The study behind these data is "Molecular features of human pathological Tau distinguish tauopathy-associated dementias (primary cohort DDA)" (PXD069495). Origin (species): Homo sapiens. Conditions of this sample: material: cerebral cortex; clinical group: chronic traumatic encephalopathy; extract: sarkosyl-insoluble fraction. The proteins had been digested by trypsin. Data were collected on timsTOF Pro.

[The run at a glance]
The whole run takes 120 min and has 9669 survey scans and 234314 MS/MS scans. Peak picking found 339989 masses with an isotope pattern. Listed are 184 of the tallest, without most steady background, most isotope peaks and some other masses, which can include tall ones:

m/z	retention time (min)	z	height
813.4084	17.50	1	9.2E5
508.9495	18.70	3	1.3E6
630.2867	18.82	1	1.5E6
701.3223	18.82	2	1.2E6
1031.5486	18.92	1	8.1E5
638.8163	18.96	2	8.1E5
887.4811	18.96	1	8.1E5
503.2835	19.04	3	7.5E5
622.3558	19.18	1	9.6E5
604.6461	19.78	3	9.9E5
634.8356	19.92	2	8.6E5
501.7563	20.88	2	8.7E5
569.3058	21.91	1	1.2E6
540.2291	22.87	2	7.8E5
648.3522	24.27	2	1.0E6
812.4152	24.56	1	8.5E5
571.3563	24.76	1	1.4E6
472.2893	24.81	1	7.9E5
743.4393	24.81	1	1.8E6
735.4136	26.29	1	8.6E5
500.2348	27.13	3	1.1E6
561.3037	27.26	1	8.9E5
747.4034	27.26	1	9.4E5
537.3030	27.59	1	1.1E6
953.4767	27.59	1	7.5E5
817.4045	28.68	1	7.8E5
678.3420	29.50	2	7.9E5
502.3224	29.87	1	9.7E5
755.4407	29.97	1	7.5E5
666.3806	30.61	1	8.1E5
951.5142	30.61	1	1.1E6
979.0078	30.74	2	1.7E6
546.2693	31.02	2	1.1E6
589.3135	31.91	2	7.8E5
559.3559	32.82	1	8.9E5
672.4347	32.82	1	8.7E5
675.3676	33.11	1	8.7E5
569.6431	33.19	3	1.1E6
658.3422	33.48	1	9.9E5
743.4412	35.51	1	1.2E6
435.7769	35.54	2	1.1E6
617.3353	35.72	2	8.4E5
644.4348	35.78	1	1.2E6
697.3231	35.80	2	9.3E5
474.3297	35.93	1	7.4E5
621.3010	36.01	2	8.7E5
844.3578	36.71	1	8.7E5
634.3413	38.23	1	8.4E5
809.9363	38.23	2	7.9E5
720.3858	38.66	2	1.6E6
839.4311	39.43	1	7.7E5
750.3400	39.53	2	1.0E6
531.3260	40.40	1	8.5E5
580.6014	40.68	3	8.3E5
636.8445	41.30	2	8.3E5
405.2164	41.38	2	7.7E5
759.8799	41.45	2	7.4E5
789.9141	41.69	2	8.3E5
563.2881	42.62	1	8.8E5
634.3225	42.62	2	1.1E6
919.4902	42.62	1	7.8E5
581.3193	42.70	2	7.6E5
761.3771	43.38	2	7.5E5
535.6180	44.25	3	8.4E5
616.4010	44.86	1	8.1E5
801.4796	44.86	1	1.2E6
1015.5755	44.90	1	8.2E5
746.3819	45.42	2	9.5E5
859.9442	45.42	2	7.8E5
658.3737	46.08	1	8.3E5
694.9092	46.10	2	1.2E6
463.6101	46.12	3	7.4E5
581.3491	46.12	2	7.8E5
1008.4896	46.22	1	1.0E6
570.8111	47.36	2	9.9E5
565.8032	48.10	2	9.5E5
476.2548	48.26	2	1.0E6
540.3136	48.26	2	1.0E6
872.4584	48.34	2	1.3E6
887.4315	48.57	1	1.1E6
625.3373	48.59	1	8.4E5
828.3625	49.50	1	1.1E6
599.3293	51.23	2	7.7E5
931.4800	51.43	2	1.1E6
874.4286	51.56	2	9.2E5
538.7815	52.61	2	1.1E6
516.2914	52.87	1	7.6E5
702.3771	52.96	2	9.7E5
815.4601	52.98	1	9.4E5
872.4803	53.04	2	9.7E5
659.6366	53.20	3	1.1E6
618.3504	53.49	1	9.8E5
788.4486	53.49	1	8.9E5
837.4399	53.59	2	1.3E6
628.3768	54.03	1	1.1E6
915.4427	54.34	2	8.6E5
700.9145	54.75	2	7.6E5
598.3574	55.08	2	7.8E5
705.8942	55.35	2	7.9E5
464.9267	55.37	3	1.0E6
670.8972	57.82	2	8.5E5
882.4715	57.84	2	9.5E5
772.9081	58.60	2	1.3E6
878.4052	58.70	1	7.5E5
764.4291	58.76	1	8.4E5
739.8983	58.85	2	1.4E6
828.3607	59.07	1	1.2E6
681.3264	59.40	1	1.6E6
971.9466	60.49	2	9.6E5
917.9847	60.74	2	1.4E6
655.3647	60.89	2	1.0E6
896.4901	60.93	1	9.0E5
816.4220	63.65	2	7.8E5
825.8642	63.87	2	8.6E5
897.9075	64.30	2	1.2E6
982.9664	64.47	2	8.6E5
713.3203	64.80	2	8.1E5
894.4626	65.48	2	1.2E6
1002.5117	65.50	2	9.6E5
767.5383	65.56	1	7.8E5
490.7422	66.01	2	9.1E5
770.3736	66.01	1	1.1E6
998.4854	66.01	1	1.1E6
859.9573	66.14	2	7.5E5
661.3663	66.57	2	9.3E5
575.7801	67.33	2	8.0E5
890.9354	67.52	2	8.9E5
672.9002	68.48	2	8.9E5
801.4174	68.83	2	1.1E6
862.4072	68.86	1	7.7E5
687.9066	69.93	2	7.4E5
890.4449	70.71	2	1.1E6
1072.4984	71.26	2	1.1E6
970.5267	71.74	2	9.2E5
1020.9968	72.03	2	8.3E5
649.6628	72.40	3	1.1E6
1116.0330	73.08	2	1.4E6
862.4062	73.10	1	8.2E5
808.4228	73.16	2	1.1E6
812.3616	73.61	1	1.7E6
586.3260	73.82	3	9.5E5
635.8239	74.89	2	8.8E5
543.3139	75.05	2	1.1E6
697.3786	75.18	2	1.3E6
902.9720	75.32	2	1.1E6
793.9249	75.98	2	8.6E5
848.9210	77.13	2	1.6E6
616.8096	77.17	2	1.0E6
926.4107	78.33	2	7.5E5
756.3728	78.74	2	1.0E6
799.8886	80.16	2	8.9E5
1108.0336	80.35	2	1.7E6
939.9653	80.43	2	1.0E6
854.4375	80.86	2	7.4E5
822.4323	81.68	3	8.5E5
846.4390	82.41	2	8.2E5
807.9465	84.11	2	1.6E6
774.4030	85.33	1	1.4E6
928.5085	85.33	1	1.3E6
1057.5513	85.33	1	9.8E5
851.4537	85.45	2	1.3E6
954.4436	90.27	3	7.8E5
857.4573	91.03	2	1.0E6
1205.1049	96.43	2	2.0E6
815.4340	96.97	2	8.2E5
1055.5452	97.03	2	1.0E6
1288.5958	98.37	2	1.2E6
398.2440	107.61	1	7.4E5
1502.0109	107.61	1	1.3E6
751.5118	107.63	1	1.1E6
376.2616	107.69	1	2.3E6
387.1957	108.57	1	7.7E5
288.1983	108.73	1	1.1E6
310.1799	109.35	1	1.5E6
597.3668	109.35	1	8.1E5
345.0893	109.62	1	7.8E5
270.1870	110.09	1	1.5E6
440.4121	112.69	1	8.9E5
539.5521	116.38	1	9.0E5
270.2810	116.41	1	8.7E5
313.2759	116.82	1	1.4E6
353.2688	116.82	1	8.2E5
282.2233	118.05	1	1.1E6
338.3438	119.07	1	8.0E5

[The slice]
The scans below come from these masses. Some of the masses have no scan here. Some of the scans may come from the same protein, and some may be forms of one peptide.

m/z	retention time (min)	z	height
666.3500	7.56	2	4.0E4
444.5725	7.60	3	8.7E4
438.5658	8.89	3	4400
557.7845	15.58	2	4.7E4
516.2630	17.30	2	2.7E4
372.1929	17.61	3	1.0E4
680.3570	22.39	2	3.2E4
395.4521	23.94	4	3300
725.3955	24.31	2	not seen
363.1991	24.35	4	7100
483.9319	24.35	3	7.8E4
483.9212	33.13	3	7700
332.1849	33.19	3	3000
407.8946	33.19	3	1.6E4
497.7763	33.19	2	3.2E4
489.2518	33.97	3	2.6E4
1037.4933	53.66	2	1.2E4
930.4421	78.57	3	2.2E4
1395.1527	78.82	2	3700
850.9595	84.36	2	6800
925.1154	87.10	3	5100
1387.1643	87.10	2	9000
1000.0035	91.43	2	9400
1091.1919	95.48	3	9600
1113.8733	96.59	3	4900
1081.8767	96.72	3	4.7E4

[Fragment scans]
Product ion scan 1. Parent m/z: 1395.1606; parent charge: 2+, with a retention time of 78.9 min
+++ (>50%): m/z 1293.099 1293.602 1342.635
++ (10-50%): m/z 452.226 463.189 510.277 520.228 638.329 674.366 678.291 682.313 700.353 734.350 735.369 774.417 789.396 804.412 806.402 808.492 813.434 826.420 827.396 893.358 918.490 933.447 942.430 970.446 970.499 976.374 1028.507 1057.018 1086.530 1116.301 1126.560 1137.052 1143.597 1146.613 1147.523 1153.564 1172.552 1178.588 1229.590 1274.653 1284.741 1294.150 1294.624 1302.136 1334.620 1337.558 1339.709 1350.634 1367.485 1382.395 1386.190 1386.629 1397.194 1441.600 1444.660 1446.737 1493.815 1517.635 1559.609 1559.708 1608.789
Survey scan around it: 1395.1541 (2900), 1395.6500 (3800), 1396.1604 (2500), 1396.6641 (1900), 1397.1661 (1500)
Assigned peaks: y5 (520.228); y7 +TL (734.350); y9 +LA (918.490); y11 +PQ (1143.597); b4 (452.226); b6 +VS (638.329); b8 +ST (826.420); b10 +GS (970.446); b14 (1444.660); b15 +D (1559.708); b25²⁺ (1293.099); b26²⁺ +V (1342.635); y10-H2O (1028.507); y11-NH3 (1126.560); p-NH3²⁺ (1386.629); internal SIDM[+15.9949] (463.189); b25²⁺ isotope (1293.602)
Ranked matches:
* HLSNVSSTGSIDM[+15.9949]VDSPQLATLADEVS: strong, 90%
Protein: Microtubule-associated protein tau (MAPT, P10636)

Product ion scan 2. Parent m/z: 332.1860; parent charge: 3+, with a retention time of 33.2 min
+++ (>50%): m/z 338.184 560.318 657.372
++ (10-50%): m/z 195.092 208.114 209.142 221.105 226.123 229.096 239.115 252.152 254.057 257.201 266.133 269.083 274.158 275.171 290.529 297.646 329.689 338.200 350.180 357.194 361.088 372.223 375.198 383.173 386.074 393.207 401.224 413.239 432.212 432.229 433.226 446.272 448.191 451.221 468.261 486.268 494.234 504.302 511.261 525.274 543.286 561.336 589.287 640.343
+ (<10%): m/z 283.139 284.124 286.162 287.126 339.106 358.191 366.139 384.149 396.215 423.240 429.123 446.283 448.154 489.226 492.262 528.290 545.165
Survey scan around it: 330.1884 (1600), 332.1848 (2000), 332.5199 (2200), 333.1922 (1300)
Assigned peaks: y4 (446.272); y5²⁺ +G (252.152); y6 +G (560.318); y7 +P (657.372); b2 +TH (239.115); b3 +V (338.184); b5 +PG (492.262); y3-NH3 (372.223); y5-NH3 (486.268); y6-NH3 (543.286); y7-NH3 (640.343); b2-H2O (221.105); internal GGN (229.096); internal PGGGNK (511.261)
Ranked matches:
* THVPGGGNKK: very strong, 98%
Protein: Microtubule-associated protein tau (MAPT, P10636)

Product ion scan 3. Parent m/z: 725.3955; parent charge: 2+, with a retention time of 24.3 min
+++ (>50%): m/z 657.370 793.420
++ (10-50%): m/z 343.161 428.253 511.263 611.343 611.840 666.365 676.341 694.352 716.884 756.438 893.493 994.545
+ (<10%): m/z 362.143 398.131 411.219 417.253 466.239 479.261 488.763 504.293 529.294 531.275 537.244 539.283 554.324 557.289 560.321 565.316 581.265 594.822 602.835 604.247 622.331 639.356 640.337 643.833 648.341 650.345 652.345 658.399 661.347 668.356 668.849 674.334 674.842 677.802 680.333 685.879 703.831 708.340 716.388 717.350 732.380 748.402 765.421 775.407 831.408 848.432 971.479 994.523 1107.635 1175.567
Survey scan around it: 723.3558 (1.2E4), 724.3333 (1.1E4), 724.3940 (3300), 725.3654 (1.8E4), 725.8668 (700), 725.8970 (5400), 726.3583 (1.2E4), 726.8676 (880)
Compared with scan 2, the neutral mass is about 455.24 Da heavier. Recurring here: that scan's y6 and y7. Moved by the same mass: scan 2's b2 to 694.352 (b6 here), b3 to 793.420 (b7 here).
Assigned peaks: y6 (560.321); y7 +P (657.370); y8 +V (756.438); y9 +H (893.493); y10 +T (994.545); y11 +I (1107.635); y11²⁺ (554.324); y12²⁺ +N (611.343); y13²⁺ +D (668.849); b3 +LDN (343.161); b5 +IT (557.289); b6 +H (694.352); b7 +V (793.420); b11²⁺ (531.275); b12 +N (1175.567); b13²⁺ +K (652.345); y7-NH3 (640.337); y10-H2O²⁺ (488.763); y12-NH3²⁺ (602.835); b5-H2O (539.283); b6-H2O (676.341); b7-H2O (775.407); b13-NH3²⁺ (643.833); p-H2O²⁺ (716.388); p-NH3²⁺ (716.884); internal NITH (466.239); internal PGGGNK (511.263)
Ranked matches:
* LDNITHVPGGGNKK: very strong, 99%
Protein: Microtubule-associated protein tau (MAPT, P10636)

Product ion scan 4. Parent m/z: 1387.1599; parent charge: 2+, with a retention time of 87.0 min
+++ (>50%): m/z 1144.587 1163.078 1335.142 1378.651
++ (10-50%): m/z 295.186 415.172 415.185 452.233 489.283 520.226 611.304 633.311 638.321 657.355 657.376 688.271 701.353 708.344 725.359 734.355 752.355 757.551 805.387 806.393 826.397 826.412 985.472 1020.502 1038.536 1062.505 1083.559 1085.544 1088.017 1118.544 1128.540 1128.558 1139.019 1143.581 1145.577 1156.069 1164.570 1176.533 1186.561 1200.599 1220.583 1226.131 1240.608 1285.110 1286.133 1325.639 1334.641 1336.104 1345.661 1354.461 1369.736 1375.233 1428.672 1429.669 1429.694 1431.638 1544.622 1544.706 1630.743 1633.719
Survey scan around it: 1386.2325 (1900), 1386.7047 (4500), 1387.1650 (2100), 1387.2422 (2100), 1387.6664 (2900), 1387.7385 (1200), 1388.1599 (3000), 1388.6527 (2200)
Relative to scan 1, the neutral mass is about 16.00 Da lighter. The peaks in common include that scan's b4, b6, b8, y5, y7 and y11. Shifted by that mass, divided by the ion's charge: that scan's b14 to 1428.672, b25²⁺ to 1285.110, b26²⁺ to 1334.641.
Assigned peaks: y5 (520.226); y6 +L (633.311); y7 +T (734.355); y8 +A (805.387); y11 +PQL (1143.581); y13 +DS (1345.661); b4 (452.233); b6 +VS (638.321); b7 +S (725.359); b8 +T (826.412); b11 +GSI (1083.559); b14 +DMV (1428.672); b16 +DS (1630.743); b20²⁺ (1020.502); b23²⁺ +TLA (1163.078); b24²⁺ +D (1220.583); b25²⁺ +E (1285.110); b26²⁺ +V (1334.641); b7-NH3 (708.344); b21-NH3²⁺ (1062.505); b22-H2O²⁺ (1118.544); b26-H2O²⁺ (1325.639); p-NH3²⁺ (1378.651); internal ADEV (415.185); b26²⁺ isotope (1335.142); b14 isotope (1429.669)
Ranked matches:
* HLSNVSSTGSIDMVDSPQLATLADEVS: very strong, 99%
Protein: Microtubule-associated protein tau (MAPT, P10636)

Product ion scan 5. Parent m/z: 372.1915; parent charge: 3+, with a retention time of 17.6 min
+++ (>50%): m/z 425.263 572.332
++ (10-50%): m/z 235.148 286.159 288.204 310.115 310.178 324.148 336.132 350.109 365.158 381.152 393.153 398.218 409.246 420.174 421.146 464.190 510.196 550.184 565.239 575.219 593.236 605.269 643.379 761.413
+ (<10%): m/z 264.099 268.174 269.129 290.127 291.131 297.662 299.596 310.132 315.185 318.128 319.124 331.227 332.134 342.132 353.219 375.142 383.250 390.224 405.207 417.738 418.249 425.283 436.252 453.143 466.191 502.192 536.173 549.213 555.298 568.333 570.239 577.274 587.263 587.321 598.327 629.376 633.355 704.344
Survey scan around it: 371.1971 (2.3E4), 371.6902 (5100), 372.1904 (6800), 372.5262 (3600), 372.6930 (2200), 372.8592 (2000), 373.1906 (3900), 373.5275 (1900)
Assigned peaks: y2 +YK (310.178); y3 +V (409.246); y7²⁺ (390.224); b3 +T[-18.0106]DH (336.132); b4 +G (393.153); b5 +A (464.190); b6 +E (593.236); b4-H2O (375.142); b6-H2O (575.219); a4 (365.158); a6 (565.239); internal DHG (310.115); internal DHGA (381.152)
Ranked matches:
* T[-18.0106]DHGAEIVYK: weak, 55%
* TD[-18.0106]HGAEIVYK: very weak, 35%
* another sequence or form: very weak, 10%
Localization is not certain.
Protein: Microtubule-associated protein tau (MAPT, P10636)

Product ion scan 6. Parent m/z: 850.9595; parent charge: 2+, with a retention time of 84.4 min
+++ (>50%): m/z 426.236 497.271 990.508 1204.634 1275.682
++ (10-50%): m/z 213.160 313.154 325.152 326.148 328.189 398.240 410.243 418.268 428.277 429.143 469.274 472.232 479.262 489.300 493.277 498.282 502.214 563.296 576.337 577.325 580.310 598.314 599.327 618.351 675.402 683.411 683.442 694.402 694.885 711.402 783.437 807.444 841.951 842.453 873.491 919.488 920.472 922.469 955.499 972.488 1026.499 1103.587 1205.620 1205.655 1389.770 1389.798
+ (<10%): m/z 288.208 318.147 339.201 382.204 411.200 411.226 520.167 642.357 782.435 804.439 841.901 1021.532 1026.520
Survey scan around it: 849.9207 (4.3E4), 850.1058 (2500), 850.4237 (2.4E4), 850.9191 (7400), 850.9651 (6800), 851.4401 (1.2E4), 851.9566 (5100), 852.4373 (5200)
Assigned peaks: y4 (418.268); y5 +A (489.300); y6 +S (576.337); y7 +V (675.402); y8 +E (804.439); y9 +D (919.488); y10 +A (990.508); y11 +L (1103.587); y12 +T (1204.634); y13 +A (1275.682); y14²⁺ +L (694.885); y16²⁺ +PQ (807.444); b3 +SPQ (313.154); b4 +L (426.236); b5 +A (497.271); b6 +T (598.314); b7 +L (711.402); b8 +A (782.435); b10 +DE (1026.520); y10-H2O (972.488); b5-H2O (479.262); b6-H2O (580.310); a4 (398.240); a5 (469.274); a7 (683.411); p-H2O²⁺ (841.951); p-NH3²⁺ (842.453); internal PQL (339.201)
Ranked matches:
* SPQLATLADEVSASLAK: very strong, 99%
Protein: Microtubule-associated protein tau (MAPT, P10636)

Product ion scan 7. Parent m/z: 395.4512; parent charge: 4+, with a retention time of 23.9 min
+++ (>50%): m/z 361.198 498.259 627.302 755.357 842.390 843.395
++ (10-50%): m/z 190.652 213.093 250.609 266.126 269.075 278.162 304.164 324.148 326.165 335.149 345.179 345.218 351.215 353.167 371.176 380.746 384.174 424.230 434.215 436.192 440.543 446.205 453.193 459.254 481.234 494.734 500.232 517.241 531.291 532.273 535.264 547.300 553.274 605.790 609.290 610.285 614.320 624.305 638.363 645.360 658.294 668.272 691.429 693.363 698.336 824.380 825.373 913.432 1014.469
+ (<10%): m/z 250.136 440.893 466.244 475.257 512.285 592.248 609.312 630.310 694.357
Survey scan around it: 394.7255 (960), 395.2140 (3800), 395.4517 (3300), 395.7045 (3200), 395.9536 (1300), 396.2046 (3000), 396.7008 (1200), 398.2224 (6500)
Assigned peaks: y2 +WR (361.198); y3 +H (498.259); y4 +E (627.302); y5 +A (698.336); y6 +G (755.357); y7 +S (842.390); y8 +A (913.432); y9 +T (1014.469); b5 (466.244); y3-NH3 (481.234); y4-H2O (609.290); y4-NH3 (610.285); y7-H2O (824.380); y7-NH3 (825.373); b6-H2O (547.300); internal GAH (266.126); internal HW (324.148); y7 isotope (843.395)
Ranked matches:
* LGAHSVTASGAEHWR: very strong, 99%
Protein: Synaptotagmin-11 (SYT11, Q9BT88)

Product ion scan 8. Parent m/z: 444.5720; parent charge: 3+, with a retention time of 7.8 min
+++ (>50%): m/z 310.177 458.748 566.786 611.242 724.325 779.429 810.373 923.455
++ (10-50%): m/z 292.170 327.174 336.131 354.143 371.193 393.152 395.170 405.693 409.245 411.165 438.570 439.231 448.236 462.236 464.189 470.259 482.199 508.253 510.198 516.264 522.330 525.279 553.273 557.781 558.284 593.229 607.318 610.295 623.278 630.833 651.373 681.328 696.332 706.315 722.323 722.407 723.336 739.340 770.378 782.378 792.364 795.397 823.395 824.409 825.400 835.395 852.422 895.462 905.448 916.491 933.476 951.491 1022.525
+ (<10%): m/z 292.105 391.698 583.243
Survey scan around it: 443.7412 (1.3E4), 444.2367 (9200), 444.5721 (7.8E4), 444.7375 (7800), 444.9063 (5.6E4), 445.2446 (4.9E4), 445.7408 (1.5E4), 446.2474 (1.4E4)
Assigned peaks: y2 +YK (310.177); y3 +V (409.245); y4 +I (522.330); y5 +E (651.373); y6 +A (722.407); y7 +G (779.429); y8 +H (916.491); y8²⁺ (458.748); y9²⁺ +D (516.264); y10²⁺ +T (566.786); y11²⁺ +K (630.833); b5 (553.273); b6 +G (610.295); b7 +A (681.328); b8 +E (810.373); b8²⁺ (405.693); b9 +I (923.455); b9²⁺ (462.236); b10 +V (1022.525); y10-H2O²⁺ (557.781); b8-H2O (792.364); b9-H2O (905.448); a5 (525.279); a8 (782.378); a9 (895.462); p-H2O³⁺ (438.570); internal TDH-H2O (336.131); internal TDH (354.143); internal GAEI (371.193); internal HGAE (395.170); internal TDHG (411.165); y10-H2O²⁺ isotope (558.284)
Ranked matches:
* AKTDHGAEIVYK: very strong, 99%
Protein: Microtubule-associated protein tau (MAPT, P10636)

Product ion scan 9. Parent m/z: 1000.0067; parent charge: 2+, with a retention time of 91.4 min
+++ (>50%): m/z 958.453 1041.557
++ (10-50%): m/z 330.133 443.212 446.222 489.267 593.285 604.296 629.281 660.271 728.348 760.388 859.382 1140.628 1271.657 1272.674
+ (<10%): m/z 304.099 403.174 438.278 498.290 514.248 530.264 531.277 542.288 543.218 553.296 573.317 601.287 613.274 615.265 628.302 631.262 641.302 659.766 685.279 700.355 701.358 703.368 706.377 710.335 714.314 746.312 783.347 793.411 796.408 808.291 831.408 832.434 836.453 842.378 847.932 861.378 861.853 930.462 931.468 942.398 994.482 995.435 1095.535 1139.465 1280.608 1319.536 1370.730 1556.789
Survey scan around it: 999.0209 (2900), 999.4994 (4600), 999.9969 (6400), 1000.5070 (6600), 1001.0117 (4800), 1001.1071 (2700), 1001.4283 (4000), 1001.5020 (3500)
Assigned peaks: y5 (489.267); y6 +D (604.296); y7 +V (703.368); y8 +G (760.388); y9 +A (831.408); y11 +PL (1041.557); y12 +V (1140.628); y13 +M (1271.657); y14 +V (1370.730); y16 +GE (1556.789); b3 +DDV (330.133); b4 +I (443.212); b6 +GE (629.281); b7 +V (728.348); b8 +M (859.382); b9 +V (958.453); b7-H2O (710.335); a6 (601.287); a7 (700.355); a9 (930.462); internal PLAGVD (553.296); a9 isotope (931.468)
Ranked matches:
* DDVIGEVMVPLAGVDPSTGK: very strong, 99%
Protein: Synaptotagmin-11 (SYT11, Q9BT88)

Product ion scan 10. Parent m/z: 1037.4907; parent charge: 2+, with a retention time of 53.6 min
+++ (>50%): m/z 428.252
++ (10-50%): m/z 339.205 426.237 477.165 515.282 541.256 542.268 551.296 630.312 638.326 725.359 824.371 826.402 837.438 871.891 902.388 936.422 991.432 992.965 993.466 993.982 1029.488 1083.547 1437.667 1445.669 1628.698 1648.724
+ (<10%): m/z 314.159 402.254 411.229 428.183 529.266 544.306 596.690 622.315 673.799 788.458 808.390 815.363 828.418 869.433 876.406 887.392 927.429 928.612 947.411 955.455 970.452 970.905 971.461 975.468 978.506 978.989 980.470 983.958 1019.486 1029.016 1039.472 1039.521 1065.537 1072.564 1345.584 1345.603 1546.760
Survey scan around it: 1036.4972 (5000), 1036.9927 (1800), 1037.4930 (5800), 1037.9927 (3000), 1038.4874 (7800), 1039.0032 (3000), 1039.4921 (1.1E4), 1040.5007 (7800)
Compared with scan 1, the neutral mass is about 715.34 Da lighter. The peaks in common include scan 1's b6, b8 and b10. Moved by the same mass: scan 1's y11 to 428.252 (y4 here).
Assigned peaks: y4 (428.252); y5 +S (515.282); y6 +D (630.312); y8 +M[+15.9949]V (876.406); y9 +D (991.432); b5 (551.296); b6 +S (638.326); b7 +S (725.359); b8 +T (826.402); b10 +GS (970.452); b11 +I (1083.547); b11²⁺ (542.268); b13 +DM[+15.9949] (1345.603); b18²⁺ (936.422); b19²⁺ +L (992.965); y4-NH3 (411.229); b8-H2O (808.390); b11-H2O (1065.537); b16-H2O (1628.698); b16-NH3²⁺ (815.363); b18-H2O²⁺ (927.429); b19-H2O²⁺ (983.958); internal PQL (339.205); internal SPQL (426.237); internal DM[+15.9949]VD (477.165); b19²⁺ isotope (993.466)
Ranked matches:
* HLSNVSSTGSIDM[+15.9949]VDSPQLA: very strong, 99%
Protein: Microtubule-associated protein tau (MAPT, P10636)

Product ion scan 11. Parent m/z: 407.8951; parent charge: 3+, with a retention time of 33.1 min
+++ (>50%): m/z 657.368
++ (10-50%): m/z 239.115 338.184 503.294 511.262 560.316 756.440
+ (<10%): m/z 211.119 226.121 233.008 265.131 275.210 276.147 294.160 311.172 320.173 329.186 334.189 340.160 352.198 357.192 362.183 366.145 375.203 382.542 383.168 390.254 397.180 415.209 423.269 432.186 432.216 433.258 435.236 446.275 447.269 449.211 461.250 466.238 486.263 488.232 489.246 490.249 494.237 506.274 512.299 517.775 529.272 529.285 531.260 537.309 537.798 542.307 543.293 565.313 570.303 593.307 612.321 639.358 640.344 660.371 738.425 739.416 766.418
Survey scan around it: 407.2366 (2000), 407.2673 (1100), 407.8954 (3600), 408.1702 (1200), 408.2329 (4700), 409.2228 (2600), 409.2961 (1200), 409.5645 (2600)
Against scan 2, this peptide measures about 227.13 Da heavier. The two peak together, so the shorter may have broken off the longer in the ion source. Shared peaks include scan 2's y4, y6 and y7. Shifted by that mass: scan 2's b2 to 466.238 (b4 here), b3 to 565.313 (b5 here).
Assigned peaks: y2 +KK (275.210); y4 +GN (446.275); y5 +G (503.294); y6 +G (560.316); y7 +P (657.368); y8 +V (756.440); b3 +NIT (329.186); b4 +H (466.238); b5 +V (565.313); y5-NH3 (486.263); y6-NH3 (543.293); y7-NH3 (640.344); y8-NH3 (739.416); b3-H2O (311.172); b4-NH3 (449.211); b11-H2O²⁺ (529.285); internal TH-CO (211.119); internal TH (239.115); internal THV-H2O (320.173); internal HVP (334.189); internal THV (338.184); internal ITH (352.198); internal GGNK (357.192); internal PGGGN (383.168); internal THVP (435.236); internal PGGGNK (511.262)
Ranked matches:
* NITHVPGGGNKK: very strong, 99%
Protein: Microtubule-associated protein tau (MAPT, P10636)

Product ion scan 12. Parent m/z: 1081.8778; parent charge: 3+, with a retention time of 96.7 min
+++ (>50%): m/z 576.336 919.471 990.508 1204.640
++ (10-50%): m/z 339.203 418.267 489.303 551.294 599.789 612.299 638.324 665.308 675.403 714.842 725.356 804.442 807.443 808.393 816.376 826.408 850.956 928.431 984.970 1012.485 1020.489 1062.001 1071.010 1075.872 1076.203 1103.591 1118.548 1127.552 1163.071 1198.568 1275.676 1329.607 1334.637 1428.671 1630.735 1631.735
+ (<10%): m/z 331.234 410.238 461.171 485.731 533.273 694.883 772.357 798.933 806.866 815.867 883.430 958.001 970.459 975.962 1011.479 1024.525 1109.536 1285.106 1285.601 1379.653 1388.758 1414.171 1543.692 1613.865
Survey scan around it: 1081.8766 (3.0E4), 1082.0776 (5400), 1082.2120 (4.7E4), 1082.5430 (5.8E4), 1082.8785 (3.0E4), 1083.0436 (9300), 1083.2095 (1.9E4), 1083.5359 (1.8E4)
Compared with scan 4, this peptide measures about 470.31 Da heavier. Shared peaks include scan 4's b7, b8, b14, b16, b20²⁺, b23²⁺, b25²⁺ and b26²⁺. Moved by the same mass: scan 4's y7 to 1204.640 (y12 here), y8 to 1275.676 (y13 here), y11 to 1613.865 (y16 here).
Assigned peaks: y3 +LAK (331.234); y4 +S (418.267); y5 +A (489.303); y6 +S (576.336); y7 +V (675.403); y8 +E (804.442); y9 +D (919.471); y10 +A (990.508); y11 +L (1103.591); y12 +T (1204.640); y13 +A (1275.676); y14 +L (1388.758); y14²⁺ (694.883); y16 +PQ (1613.865); y16²⁺ (807.443); y17²⁺ +S (850.956); y19²⁺ +VD (958.001); b5 (551.294); b6 +S (638.324); b7 +S (725.356); b8 +T (826.408); b9 +G (883.430); b10 +S (970.459); b10²⁺ (485.731); b12 +ID (1198.568); b12²⁺ (599.789); b13 +M (1329.607); b13²⁺ (665.308); b14 +V (1428.671); b14²⁺ (714.842); b15 +D (1543.692); b15²⁺ (772.357); b16 +S (1630.735); b16²⁺ (815.867); b18²⁺ +PQ (928.431); b19²⁺ +L (984.970); b20²⁺ +A (1020.489); b21²⁺ +T (1071.010); b22²⁺ +L (1127.552); b23²⁺ +A (1163.071); b25²⁺ +DE (1285.106); b26²⁺ +V (1334.637); y16-NH3²⁺ (798.933); b8-H2O (808.393); b16-H2O²⁺ (806.866); b19-H2O²⁺ (975.962); b20-H2O²⁺ (1011.479); b21-H2O²⁺ (1062.001); b22-H2O²⁺ (1118.548); p-H2O³⁺ (1075.872); p-NH3³⁺ (1076.203); internal PQL (339.203); internal PQLA (410.238); internal DMVD (461.171); b16²⁺ isotope (816.376); b25²⁺ isotope (1285.601); b16 isotope (1631.735)
Ranked matches:
* HLSNVSSTGSIDMVDSPQLATLADEVSASLAK: very strong, 99%
Protein: Microtubule-associated protein tau (MAPT, P10636)

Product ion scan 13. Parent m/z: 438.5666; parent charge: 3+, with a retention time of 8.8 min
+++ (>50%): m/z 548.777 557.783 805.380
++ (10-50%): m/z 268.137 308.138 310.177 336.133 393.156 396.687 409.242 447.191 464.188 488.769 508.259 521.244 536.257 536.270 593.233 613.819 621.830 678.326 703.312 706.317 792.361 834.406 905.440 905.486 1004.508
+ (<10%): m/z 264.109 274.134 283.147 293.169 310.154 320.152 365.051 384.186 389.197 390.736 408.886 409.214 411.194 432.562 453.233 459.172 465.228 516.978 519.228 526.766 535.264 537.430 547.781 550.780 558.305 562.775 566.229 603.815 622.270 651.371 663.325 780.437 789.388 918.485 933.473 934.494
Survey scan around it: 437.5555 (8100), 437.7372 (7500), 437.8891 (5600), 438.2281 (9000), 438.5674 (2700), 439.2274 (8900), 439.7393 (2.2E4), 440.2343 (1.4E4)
Relative to scan 8, this peptide measures about 18.02 Da lighter. Recurring here: scan 8's y2, y3 and y5. Moved by the same mass, divided by the ion's charge: that scan's b5 to 535.264, b7 to 663.325, b8 to 792.361, b8²⁺ to 396.687, b9 to 905.440.
Assigned peaks: y2 +YK (310.177); y3 +V (409.242); y5 +EI (651.371); y10²⁺ (557.783); y11²⁺ +K (621.830); b5 (535.264); b5²⁺ (268.137); b7 +GA (663.325); b8 +E (792.361); b8²⁺ (396.687); b9 +I (905.440); b9²⁺ (453.233); b10 +V (1004.508); y10-H2O²⁺ (548.777); p-H2O³⁺ (432.562); internal T[-18.0106]DH (336.133)
Ranked matches:
* AKT[-18.0106]DHGAEIVYK: weak, 55%
* AKTD[-18.0106]HGAEIVYK: very weak, 35%
Localization is not certain.
Protein: Microtubule-associated protein tau (MAPT, P10636)

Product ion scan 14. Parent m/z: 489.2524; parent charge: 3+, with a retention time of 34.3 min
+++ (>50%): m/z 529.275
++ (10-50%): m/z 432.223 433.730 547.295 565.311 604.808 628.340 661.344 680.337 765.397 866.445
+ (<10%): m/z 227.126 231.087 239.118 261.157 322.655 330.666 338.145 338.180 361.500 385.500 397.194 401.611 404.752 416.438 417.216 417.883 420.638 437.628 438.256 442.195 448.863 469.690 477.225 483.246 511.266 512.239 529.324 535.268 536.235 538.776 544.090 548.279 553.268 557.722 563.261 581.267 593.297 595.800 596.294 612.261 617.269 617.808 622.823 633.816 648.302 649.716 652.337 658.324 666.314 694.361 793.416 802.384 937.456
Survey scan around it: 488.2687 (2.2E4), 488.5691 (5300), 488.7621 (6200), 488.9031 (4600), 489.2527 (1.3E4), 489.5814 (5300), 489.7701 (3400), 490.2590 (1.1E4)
Assigned peaks: y2 +NK (261.157); y5 +GGG (432.223); y6 +P (529.275); y7 +V (628.340); y8 +H (765.397); y9 +T (866.445); y9²⁺ (433.730); y11²⁺ +NI (547.295); y12²⁺ +D (604.808); y13²⁺ +L (661.344); y6-NH3 (512.239); y11-NH3²⁺ (538.776); y12-H2O²⁺ (595.800); y12-NH3²⁺ (596.294); y13-H2O²⁺ (652.337); p-H2O³⁺ (483.246); internal THV (338.180)
Ranked matches:
* GSLDNITHVPGGGNK: very strong, 99%
Protein: Microtubule-associated protein tau (MAPT, P10636)

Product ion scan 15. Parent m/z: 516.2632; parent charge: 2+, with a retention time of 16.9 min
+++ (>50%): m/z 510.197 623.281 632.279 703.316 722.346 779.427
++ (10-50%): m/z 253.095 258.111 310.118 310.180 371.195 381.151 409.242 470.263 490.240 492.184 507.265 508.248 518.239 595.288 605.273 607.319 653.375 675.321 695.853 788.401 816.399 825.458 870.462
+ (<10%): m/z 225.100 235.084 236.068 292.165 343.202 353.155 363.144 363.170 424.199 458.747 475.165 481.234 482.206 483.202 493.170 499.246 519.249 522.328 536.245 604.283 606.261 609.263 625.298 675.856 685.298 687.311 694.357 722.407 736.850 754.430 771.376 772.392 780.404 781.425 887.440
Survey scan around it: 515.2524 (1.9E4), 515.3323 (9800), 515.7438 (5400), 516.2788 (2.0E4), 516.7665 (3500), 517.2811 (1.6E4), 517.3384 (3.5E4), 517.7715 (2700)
Compared with scan 8, this peptide measures about 300.18 Da lighter. Recurring here: that scan's y2, y3, y4, y6, y7 and y8²⁺. Shifted by that mass: scan 8's b5 to 253.095 (b2 here), b6 to 310.118 (b3 here), b7 to 381.151 (b4 here), b8 to 510.197 (b5 here), b9 to 623.281 (b6 here).
Assigned peaks: y2 +YK (310.180); y3 +V (409.242); y4 +I (522.328); y6 +AE (722.407); y7 +G (779.427); y8²⁺ +H (458.747); b2 +DH (253.095); b3 +G (310.118); b4 +A (381.151); b5 +E (510.197); b6 +I (623.281); b7 +V (722.346); y2-H2O (292.165); b2-H2O (235.084); b4-H2O (363.144); b5-H2O (492.184); b6-H2O (605.273); a2 (225.100); a4 (353.155); p-H2O²⁺ (507.265); internal GAE (258.111); internal GAEI (371.195)
Ranked matches:
* DHGAEIVYK: very strong, 99%
Protein: Microtubule-associated protein tau (MAPT, P10636)

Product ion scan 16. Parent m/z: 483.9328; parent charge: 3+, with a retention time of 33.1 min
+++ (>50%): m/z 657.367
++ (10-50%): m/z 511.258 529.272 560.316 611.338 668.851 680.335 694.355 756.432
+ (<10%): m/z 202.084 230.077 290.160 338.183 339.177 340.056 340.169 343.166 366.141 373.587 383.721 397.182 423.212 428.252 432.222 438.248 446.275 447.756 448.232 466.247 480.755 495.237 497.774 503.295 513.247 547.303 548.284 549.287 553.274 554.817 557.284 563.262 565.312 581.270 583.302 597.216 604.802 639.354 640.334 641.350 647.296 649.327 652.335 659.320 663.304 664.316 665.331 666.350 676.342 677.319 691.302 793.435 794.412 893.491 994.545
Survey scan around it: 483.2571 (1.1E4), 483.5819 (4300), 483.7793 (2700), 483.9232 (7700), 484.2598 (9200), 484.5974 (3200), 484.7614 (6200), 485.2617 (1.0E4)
Same neutral mass as scan 3, at another charge, but 9 min later. Recurring here: that scan's b13²⁺, y6, y7, y8, y9, y10, y12²⁺ and y13²⁺.
Assigned peaks: y4 (446.275); y5 +G (503.295); y6 +G (560.316); y7 +P (657.367); y8 +V (756.432); y9 +H (893.491); y10 +T (994.545); y10²⁺ (497.774); y12²⁺ +NI (611.338); y13²⁺ +D (668.851); b3 +LDN (343.166); b5 +IT (557.284); b6 +H (694.355); b7 +V (793.435); b13²⁺ (652.335); y7-NH3 (640.334); b6-H2O (676.342); b6-NH3 (677.319); internal DN-CO (202.084); internal DN (230.077); internal THV (338.183); internal PGGGNK (511.258)
Ranked matches:
* LDNITHVPGGGNKK: very strong, 99%
Protein: Microtubule-associated protein tau (MAPT, P10636)

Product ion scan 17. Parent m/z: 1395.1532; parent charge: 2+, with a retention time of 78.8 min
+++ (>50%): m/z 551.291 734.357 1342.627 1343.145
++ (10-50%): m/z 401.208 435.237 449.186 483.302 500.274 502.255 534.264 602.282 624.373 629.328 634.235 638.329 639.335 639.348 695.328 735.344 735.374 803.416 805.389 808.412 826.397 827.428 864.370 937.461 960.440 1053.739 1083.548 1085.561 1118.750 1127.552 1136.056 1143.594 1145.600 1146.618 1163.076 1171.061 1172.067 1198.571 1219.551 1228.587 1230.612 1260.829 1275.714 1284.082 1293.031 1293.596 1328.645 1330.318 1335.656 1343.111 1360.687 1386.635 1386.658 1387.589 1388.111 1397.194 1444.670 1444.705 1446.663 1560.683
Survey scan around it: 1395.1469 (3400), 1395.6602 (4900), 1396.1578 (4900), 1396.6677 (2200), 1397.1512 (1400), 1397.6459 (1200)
The same precursor as scan 1 and at about the same time. Recurring here: that scan's b6, b14, b26²⁺, y7 and y11.
Assigned peaks: y4 (449.186); y7 +TLA (734.357); y8 +A (805.389); y11 +PQL (1143.594); y12 +S (1230.612); y14 +VD (1444.705); b5 (551.291); b6 +S (638.329); b8 +ST (826.397); b11 +GSI (1083.548); b12 +D (1198.571); b14 +M[+15.9949]V (1444.670); b23²⁺ (1171.061); b24²⁺ +D (1228.587); b26²⁺ +EV (1342.627); y13-NH3 (1328.645); b5-NH3 (534.264); b25-H2O²⁺ (1284.082); p-NH3²⁺ (1386.658); internal PQLATL (624.373)
Ranked matches:
* HLSNVSSTGSIDM[+15.9949]VDSPQLATLADEVS: very strong, 99%
Protein: Microtubule-associated protein tau (MAPT, P10636)

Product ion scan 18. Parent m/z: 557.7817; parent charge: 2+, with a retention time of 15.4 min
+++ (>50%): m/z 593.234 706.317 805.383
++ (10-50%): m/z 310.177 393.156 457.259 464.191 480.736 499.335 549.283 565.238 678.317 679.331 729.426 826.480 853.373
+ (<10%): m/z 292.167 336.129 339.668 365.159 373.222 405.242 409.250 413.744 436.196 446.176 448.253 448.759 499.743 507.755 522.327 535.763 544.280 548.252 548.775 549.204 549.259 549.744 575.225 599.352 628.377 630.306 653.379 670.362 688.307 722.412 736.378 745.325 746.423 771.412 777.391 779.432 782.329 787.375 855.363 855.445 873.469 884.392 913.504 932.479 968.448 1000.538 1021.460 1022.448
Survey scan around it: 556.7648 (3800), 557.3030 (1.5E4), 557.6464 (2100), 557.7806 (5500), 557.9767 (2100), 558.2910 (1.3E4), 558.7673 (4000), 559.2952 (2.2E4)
Against scan 15, the neutral mass is about 83.04 Da heavier. Shared peaks include that scan's y2, y3, y4, y6 and y7. Shifted by that mass: that scan's b2 to 336.129 (b3 here), b3 to 393.156 (b4 here), b4 to 464.191 (b5 here), b5 to 593.234 (b6 here), b6 to 706.317 (b7 here).
Assigned peaks: y2 +YK (310.177); y3 +V (409.250); y4 +I (522.327); y6 +AE (722.412); y7 +G (779.432); b3 +T[-18.0106]DH (336.129); b4 +G (393.156); b5 +A (464.191); b6 +E (593.234); b7 +I (706.317); b8 +V (805.383); b9 +Y (968.448); y2-H2O (292.167); y9-NH3²⁺ (507.755); b5-H2O (446.176); b6-H2O (575.225); b7-H2O (688.307); b8-H2O (787.375); a4 (365.159); a5 (436.196); a6 (565.238); a8 (777.391); p-H2O²⁺ (548.775)
Ranked matches:
* T[-18.0106]DHGAEIVYK: weak, 55%
* TD[-18.0106]HGAEIVYK: very weak, 35%
Localization is not certain.
Protein: Microtubule-associated protein tau (MAPT, P10636)

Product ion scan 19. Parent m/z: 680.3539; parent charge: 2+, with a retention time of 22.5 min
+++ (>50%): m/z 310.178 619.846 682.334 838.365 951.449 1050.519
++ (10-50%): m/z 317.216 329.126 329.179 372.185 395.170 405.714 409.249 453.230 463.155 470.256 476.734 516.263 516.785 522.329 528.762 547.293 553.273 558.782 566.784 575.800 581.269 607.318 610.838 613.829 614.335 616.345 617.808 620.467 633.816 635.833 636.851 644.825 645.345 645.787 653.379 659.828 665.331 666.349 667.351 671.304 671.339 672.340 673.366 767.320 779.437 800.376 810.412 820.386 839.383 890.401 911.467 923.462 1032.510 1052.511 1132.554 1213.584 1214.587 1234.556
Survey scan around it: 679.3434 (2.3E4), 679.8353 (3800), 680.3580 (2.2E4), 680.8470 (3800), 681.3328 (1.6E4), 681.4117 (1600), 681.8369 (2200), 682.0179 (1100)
Against scan 8, the neutral mass is about 28.00 Da heavier. Recurring here: that scan's y2, y3, y4, y7, y9²⁺ and y10²⁺. Moved by the same mass: that scan's b5 to 581.269, b8 to 838.365, b9 to 951.449, b10 to 1050.519.
Assigned peaks: y2 +YK (310.178); y3 +V (409.249); y4 +I (522.329); y7 +GAE (779.437); y9²⁺ +DH (516.263); y10 +T (1132.554); y10²⁺ (566.784); b3 +[+27.9949]-AKT (329.179); b5 +DH (581.269); b8 +GAE (838.365); b9 +I (951.449); b10 +V (1050.519); b11 +Y (1213.584); b10-H2O (1032.510); a5 (553.273); a9 (923.462); p-H2O²⁺ (671.339); internal HGAE (395.170); b11 isotope (1214.587)
Ranked matches:
* [+27.9949]-AKTDHGAEIVYK: moderate, 70%
* AK[+27.9949]TDHGAEIVYK: very weak, 15%
* another sequence or form: very weak, 15%
Localization is not certain.
Protein: Microtubule-associated protein tau (MAPT, P10636)

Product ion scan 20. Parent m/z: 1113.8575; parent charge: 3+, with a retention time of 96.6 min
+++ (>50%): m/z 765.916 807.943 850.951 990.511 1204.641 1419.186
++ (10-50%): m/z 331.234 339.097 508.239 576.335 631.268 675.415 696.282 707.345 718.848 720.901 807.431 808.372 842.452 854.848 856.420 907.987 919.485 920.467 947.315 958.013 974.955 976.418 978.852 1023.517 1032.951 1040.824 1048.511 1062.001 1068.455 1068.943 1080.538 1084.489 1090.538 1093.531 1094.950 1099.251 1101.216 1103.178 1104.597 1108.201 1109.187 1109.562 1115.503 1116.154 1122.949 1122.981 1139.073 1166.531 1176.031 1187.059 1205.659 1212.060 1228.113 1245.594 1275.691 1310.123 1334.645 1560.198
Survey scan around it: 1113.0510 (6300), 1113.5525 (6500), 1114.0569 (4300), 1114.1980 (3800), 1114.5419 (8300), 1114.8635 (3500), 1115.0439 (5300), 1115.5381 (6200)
Assigned peaks: y3 +LAK (331.234); y6 +SAS (576.335); y7 +V (675.415); y9 +DE (919.485); y10 +A (990.511); y12 +TL (1204.641); y13 +A (1275.691); y16²⁺ +PQL (807.431); y17²⁺ +S (850.951); y19²⁺ +VD (958.013); b5 (631.268); b18²⁺ (976.418); b19²⁺ +L (1032.951); b20²⁺ +A (1068.455); y17-NH3²⁺ (842.452); y21-NH3²⁺ (1080.538); b7-H3PO4 (707.345); b16-H2O²⁺ (854.848); b22-H2O²⁺ (1166.531); p-NH3³⁺ (1108.201)
Ranked matches:
* HLS[+79.9663]NVSSTGSIDM[+15.9949]VDSPQLATLADEVSASLAK: very weak, 35%
* HLSNVS[+79.9663]STGSIDM[+15.9949]VDSPQLATLADEVSASLAK: very weak, 15%
* HLSNVSSTGSIDM[+15.9949]VDS[+79.9663]PQLATLADEVSASLAK: very weak, 10%
* HLSNVSS[+79.9663]TGSIDM[+15.9949]VDSPQLATLADEVSASLAK: very weak, 10%
* another sequence or form: very weak, 30%
Localization is not certain.
Protein: Microtubule-associated protein tau (MAPT, P10636), if the peptide is right

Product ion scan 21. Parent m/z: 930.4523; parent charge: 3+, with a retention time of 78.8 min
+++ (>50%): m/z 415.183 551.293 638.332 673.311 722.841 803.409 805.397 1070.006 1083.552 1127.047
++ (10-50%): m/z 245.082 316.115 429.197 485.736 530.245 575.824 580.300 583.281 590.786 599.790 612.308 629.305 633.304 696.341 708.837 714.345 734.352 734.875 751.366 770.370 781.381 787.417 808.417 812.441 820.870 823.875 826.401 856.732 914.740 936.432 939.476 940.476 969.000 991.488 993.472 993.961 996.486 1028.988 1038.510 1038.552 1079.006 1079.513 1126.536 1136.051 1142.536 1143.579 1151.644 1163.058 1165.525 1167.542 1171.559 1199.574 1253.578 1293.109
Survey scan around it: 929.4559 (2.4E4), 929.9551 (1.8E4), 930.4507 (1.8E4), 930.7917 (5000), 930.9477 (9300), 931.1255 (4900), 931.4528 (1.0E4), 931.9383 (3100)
The same neutral mass as scan 1, in a different charge state and at about the same time. Recurring here: scan 1's b6, b8, b25²⁺, y7 and y11.
Assigned peaks: y6 (633.304); y7 +T (734.352); y8 +A (805.397); y11 +PQL (1143.579); b5 (551.293); b6 +S (638.332); b8 +ST (826.401); b10²⁺ +GS (485.736); b11 +I (1083.552); b12²⁺ +D (599.790); b13²⁺ +M[+15.9949] (673.311); b14²⁺ +V (722.841); b16²⁺ +DS (823.875); b18²⁺ +PQ (936.432); b21²⁺ +LAT (1079.006); b25²⁺ (1293.109); b12-H2O²⁺ (590.786); b21-H2O²⁺ (1070.006); b22-H2O²⁺ (1126.536); b22-NH3²⁺ (1127.047); internal ADE (316.115); internal ADEV (415.183); internal LADE (429.197); b21²⁺ isotope (1079.513)
Ranked matches:
* HLSNVSSTGSIDM[+15.9949]VDSPQLATLADEVS: very strong, 99%
Protein: Microtubule-associated protein tau (MAPT, P10636)

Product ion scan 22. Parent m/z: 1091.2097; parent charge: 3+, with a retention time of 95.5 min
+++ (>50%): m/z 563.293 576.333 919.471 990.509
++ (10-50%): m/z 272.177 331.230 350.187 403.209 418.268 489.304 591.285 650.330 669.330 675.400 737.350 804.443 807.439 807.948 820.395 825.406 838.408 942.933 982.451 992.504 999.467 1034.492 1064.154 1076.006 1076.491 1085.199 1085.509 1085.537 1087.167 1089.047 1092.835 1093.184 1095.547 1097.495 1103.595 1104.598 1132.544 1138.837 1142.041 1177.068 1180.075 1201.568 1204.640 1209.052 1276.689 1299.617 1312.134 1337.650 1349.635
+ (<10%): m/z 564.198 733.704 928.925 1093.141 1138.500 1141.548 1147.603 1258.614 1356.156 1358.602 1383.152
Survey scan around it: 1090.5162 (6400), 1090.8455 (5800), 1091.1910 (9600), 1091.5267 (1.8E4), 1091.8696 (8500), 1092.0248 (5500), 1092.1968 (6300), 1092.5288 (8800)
Assigned peaks: none made
Ranked matches: unidentified

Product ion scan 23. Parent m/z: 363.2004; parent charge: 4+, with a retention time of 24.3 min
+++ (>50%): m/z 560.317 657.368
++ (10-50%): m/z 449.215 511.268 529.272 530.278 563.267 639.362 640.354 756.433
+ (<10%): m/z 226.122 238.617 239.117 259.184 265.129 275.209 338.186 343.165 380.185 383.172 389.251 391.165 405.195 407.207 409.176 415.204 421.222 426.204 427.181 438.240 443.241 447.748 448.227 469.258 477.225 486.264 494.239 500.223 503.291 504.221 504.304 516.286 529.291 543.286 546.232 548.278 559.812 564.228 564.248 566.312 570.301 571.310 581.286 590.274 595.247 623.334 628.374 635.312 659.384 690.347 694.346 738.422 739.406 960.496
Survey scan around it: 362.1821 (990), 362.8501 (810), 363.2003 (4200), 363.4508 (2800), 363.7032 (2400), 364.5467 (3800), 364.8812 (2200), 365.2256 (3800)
Same neutral mass as scan 3, at another charge and at about the same time. The peaks in common include scan 3's b3, b6, y6, y7 and y8.
Assigned peaks: y2 +KK (275.209); y3 +N (389.251); y5 +GG (503.291); y6 +G (560.317); y7 +P (657.368); y8 +V (756.433); b3 +LDN (343.165); b6 +ITH (694.346); y5-NH3 (486.264); y6-NH3 (543.286); y7-NH3 (640.354); y8-NH3 (739.406); b4-H2O (438.240); b10-NH3²⁺ (494.239)
Ranked matches:
* LDNITHVPGGGNKK: very strong, 99%
Protein: Microtubule-associated protein tau (MAPT, P10636)

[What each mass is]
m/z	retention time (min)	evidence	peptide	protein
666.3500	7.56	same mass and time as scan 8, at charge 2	AKTDHGAEIVYK	MAPT
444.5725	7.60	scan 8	AKTDHGAEIVYK	MAPT
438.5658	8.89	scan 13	AKT[-18.0106]DHGAEIVYK (site uncertain)	MAPT
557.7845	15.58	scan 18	T[-18.0106]DHGAEIVYK (site uncertain)	MAPT
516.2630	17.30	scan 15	DHGAEIVYK	MAPT
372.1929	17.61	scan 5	T[-18.0106]DHGAEIVYK (site uncertain)	MAPT
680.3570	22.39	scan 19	[+27.9949]-AKTDHGAEIVYK (site uncertain)	MAPT
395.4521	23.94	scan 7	LGAHSVTASGAEHWR	SYT11
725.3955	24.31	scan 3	LDNITHVPGGGNKK	MAPT
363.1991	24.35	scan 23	LDNITHVPGGGNKK	MAPT
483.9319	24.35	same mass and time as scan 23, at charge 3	LDNITHVPGGGNKK	MAPT
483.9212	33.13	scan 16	LDNITHVPGGGNKK	MAPT
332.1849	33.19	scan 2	THVPGGGNKK	MAPT
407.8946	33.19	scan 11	NITHVPGGGNKK	MAPT
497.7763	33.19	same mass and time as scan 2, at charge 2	THVPGGGNKK	MAPT
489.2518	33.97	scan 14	GSLDNITHVPGGGNK	MAPT
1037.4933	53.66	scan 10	HLSNVSSTGSIDM[+15.9949]VDSPQLA	MAPT
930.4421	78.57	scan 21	HLSNVSSTGSIDM[+15.9949]VDSPQLATLADEVS	MAPT
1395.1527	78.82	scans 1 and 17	HLSNVSSTGSIDM[+15.9949]VDSPQLATLADEVS	MAPT
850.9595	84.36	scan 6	SPQLATLADEVSASLAK	MAPT
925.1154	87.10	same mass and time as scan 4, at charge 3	HLSNVSSTGSIDMVDSPQLATLADEVS	MAPT
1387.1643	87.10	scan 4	HLSNVSSTGSIDMVDSPQLATLADEVS	MAPT
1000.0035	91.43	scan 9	DDVIGEVMVPLAGVDPSTGK	SYT11
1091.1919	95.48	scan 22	unknown	-
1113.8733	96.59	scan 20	HLS[+79.9663]NVSSTGSIDM[+15.9949]VDSPQLATLADEVSASLAK (only a guess)	MAPT, if the peptide is right
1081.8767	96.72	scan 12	HLSNVSSTGSIDMVDSPQLATLADEVSASLAK	MAPT

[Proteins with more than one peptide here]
- Scans 1, 2, 3, 4, 5, 6, 8, 10, 11, 12, 13, 14, 15, 16, 17, 18, 19, 21 and 23: 11 peptides of Microtubule-associated protein tau (MAPT, P10636). These scans cover residues 672-687, 701-712 and 724-755 of its 758 residues. Scan 20 may belong here too.
- Scans 7 and 9: 2 peptides of Synaptotagmin-11 (SYT11, Q9BT88). These scans cover residues 255-274 and 398-412 of its 431 residues.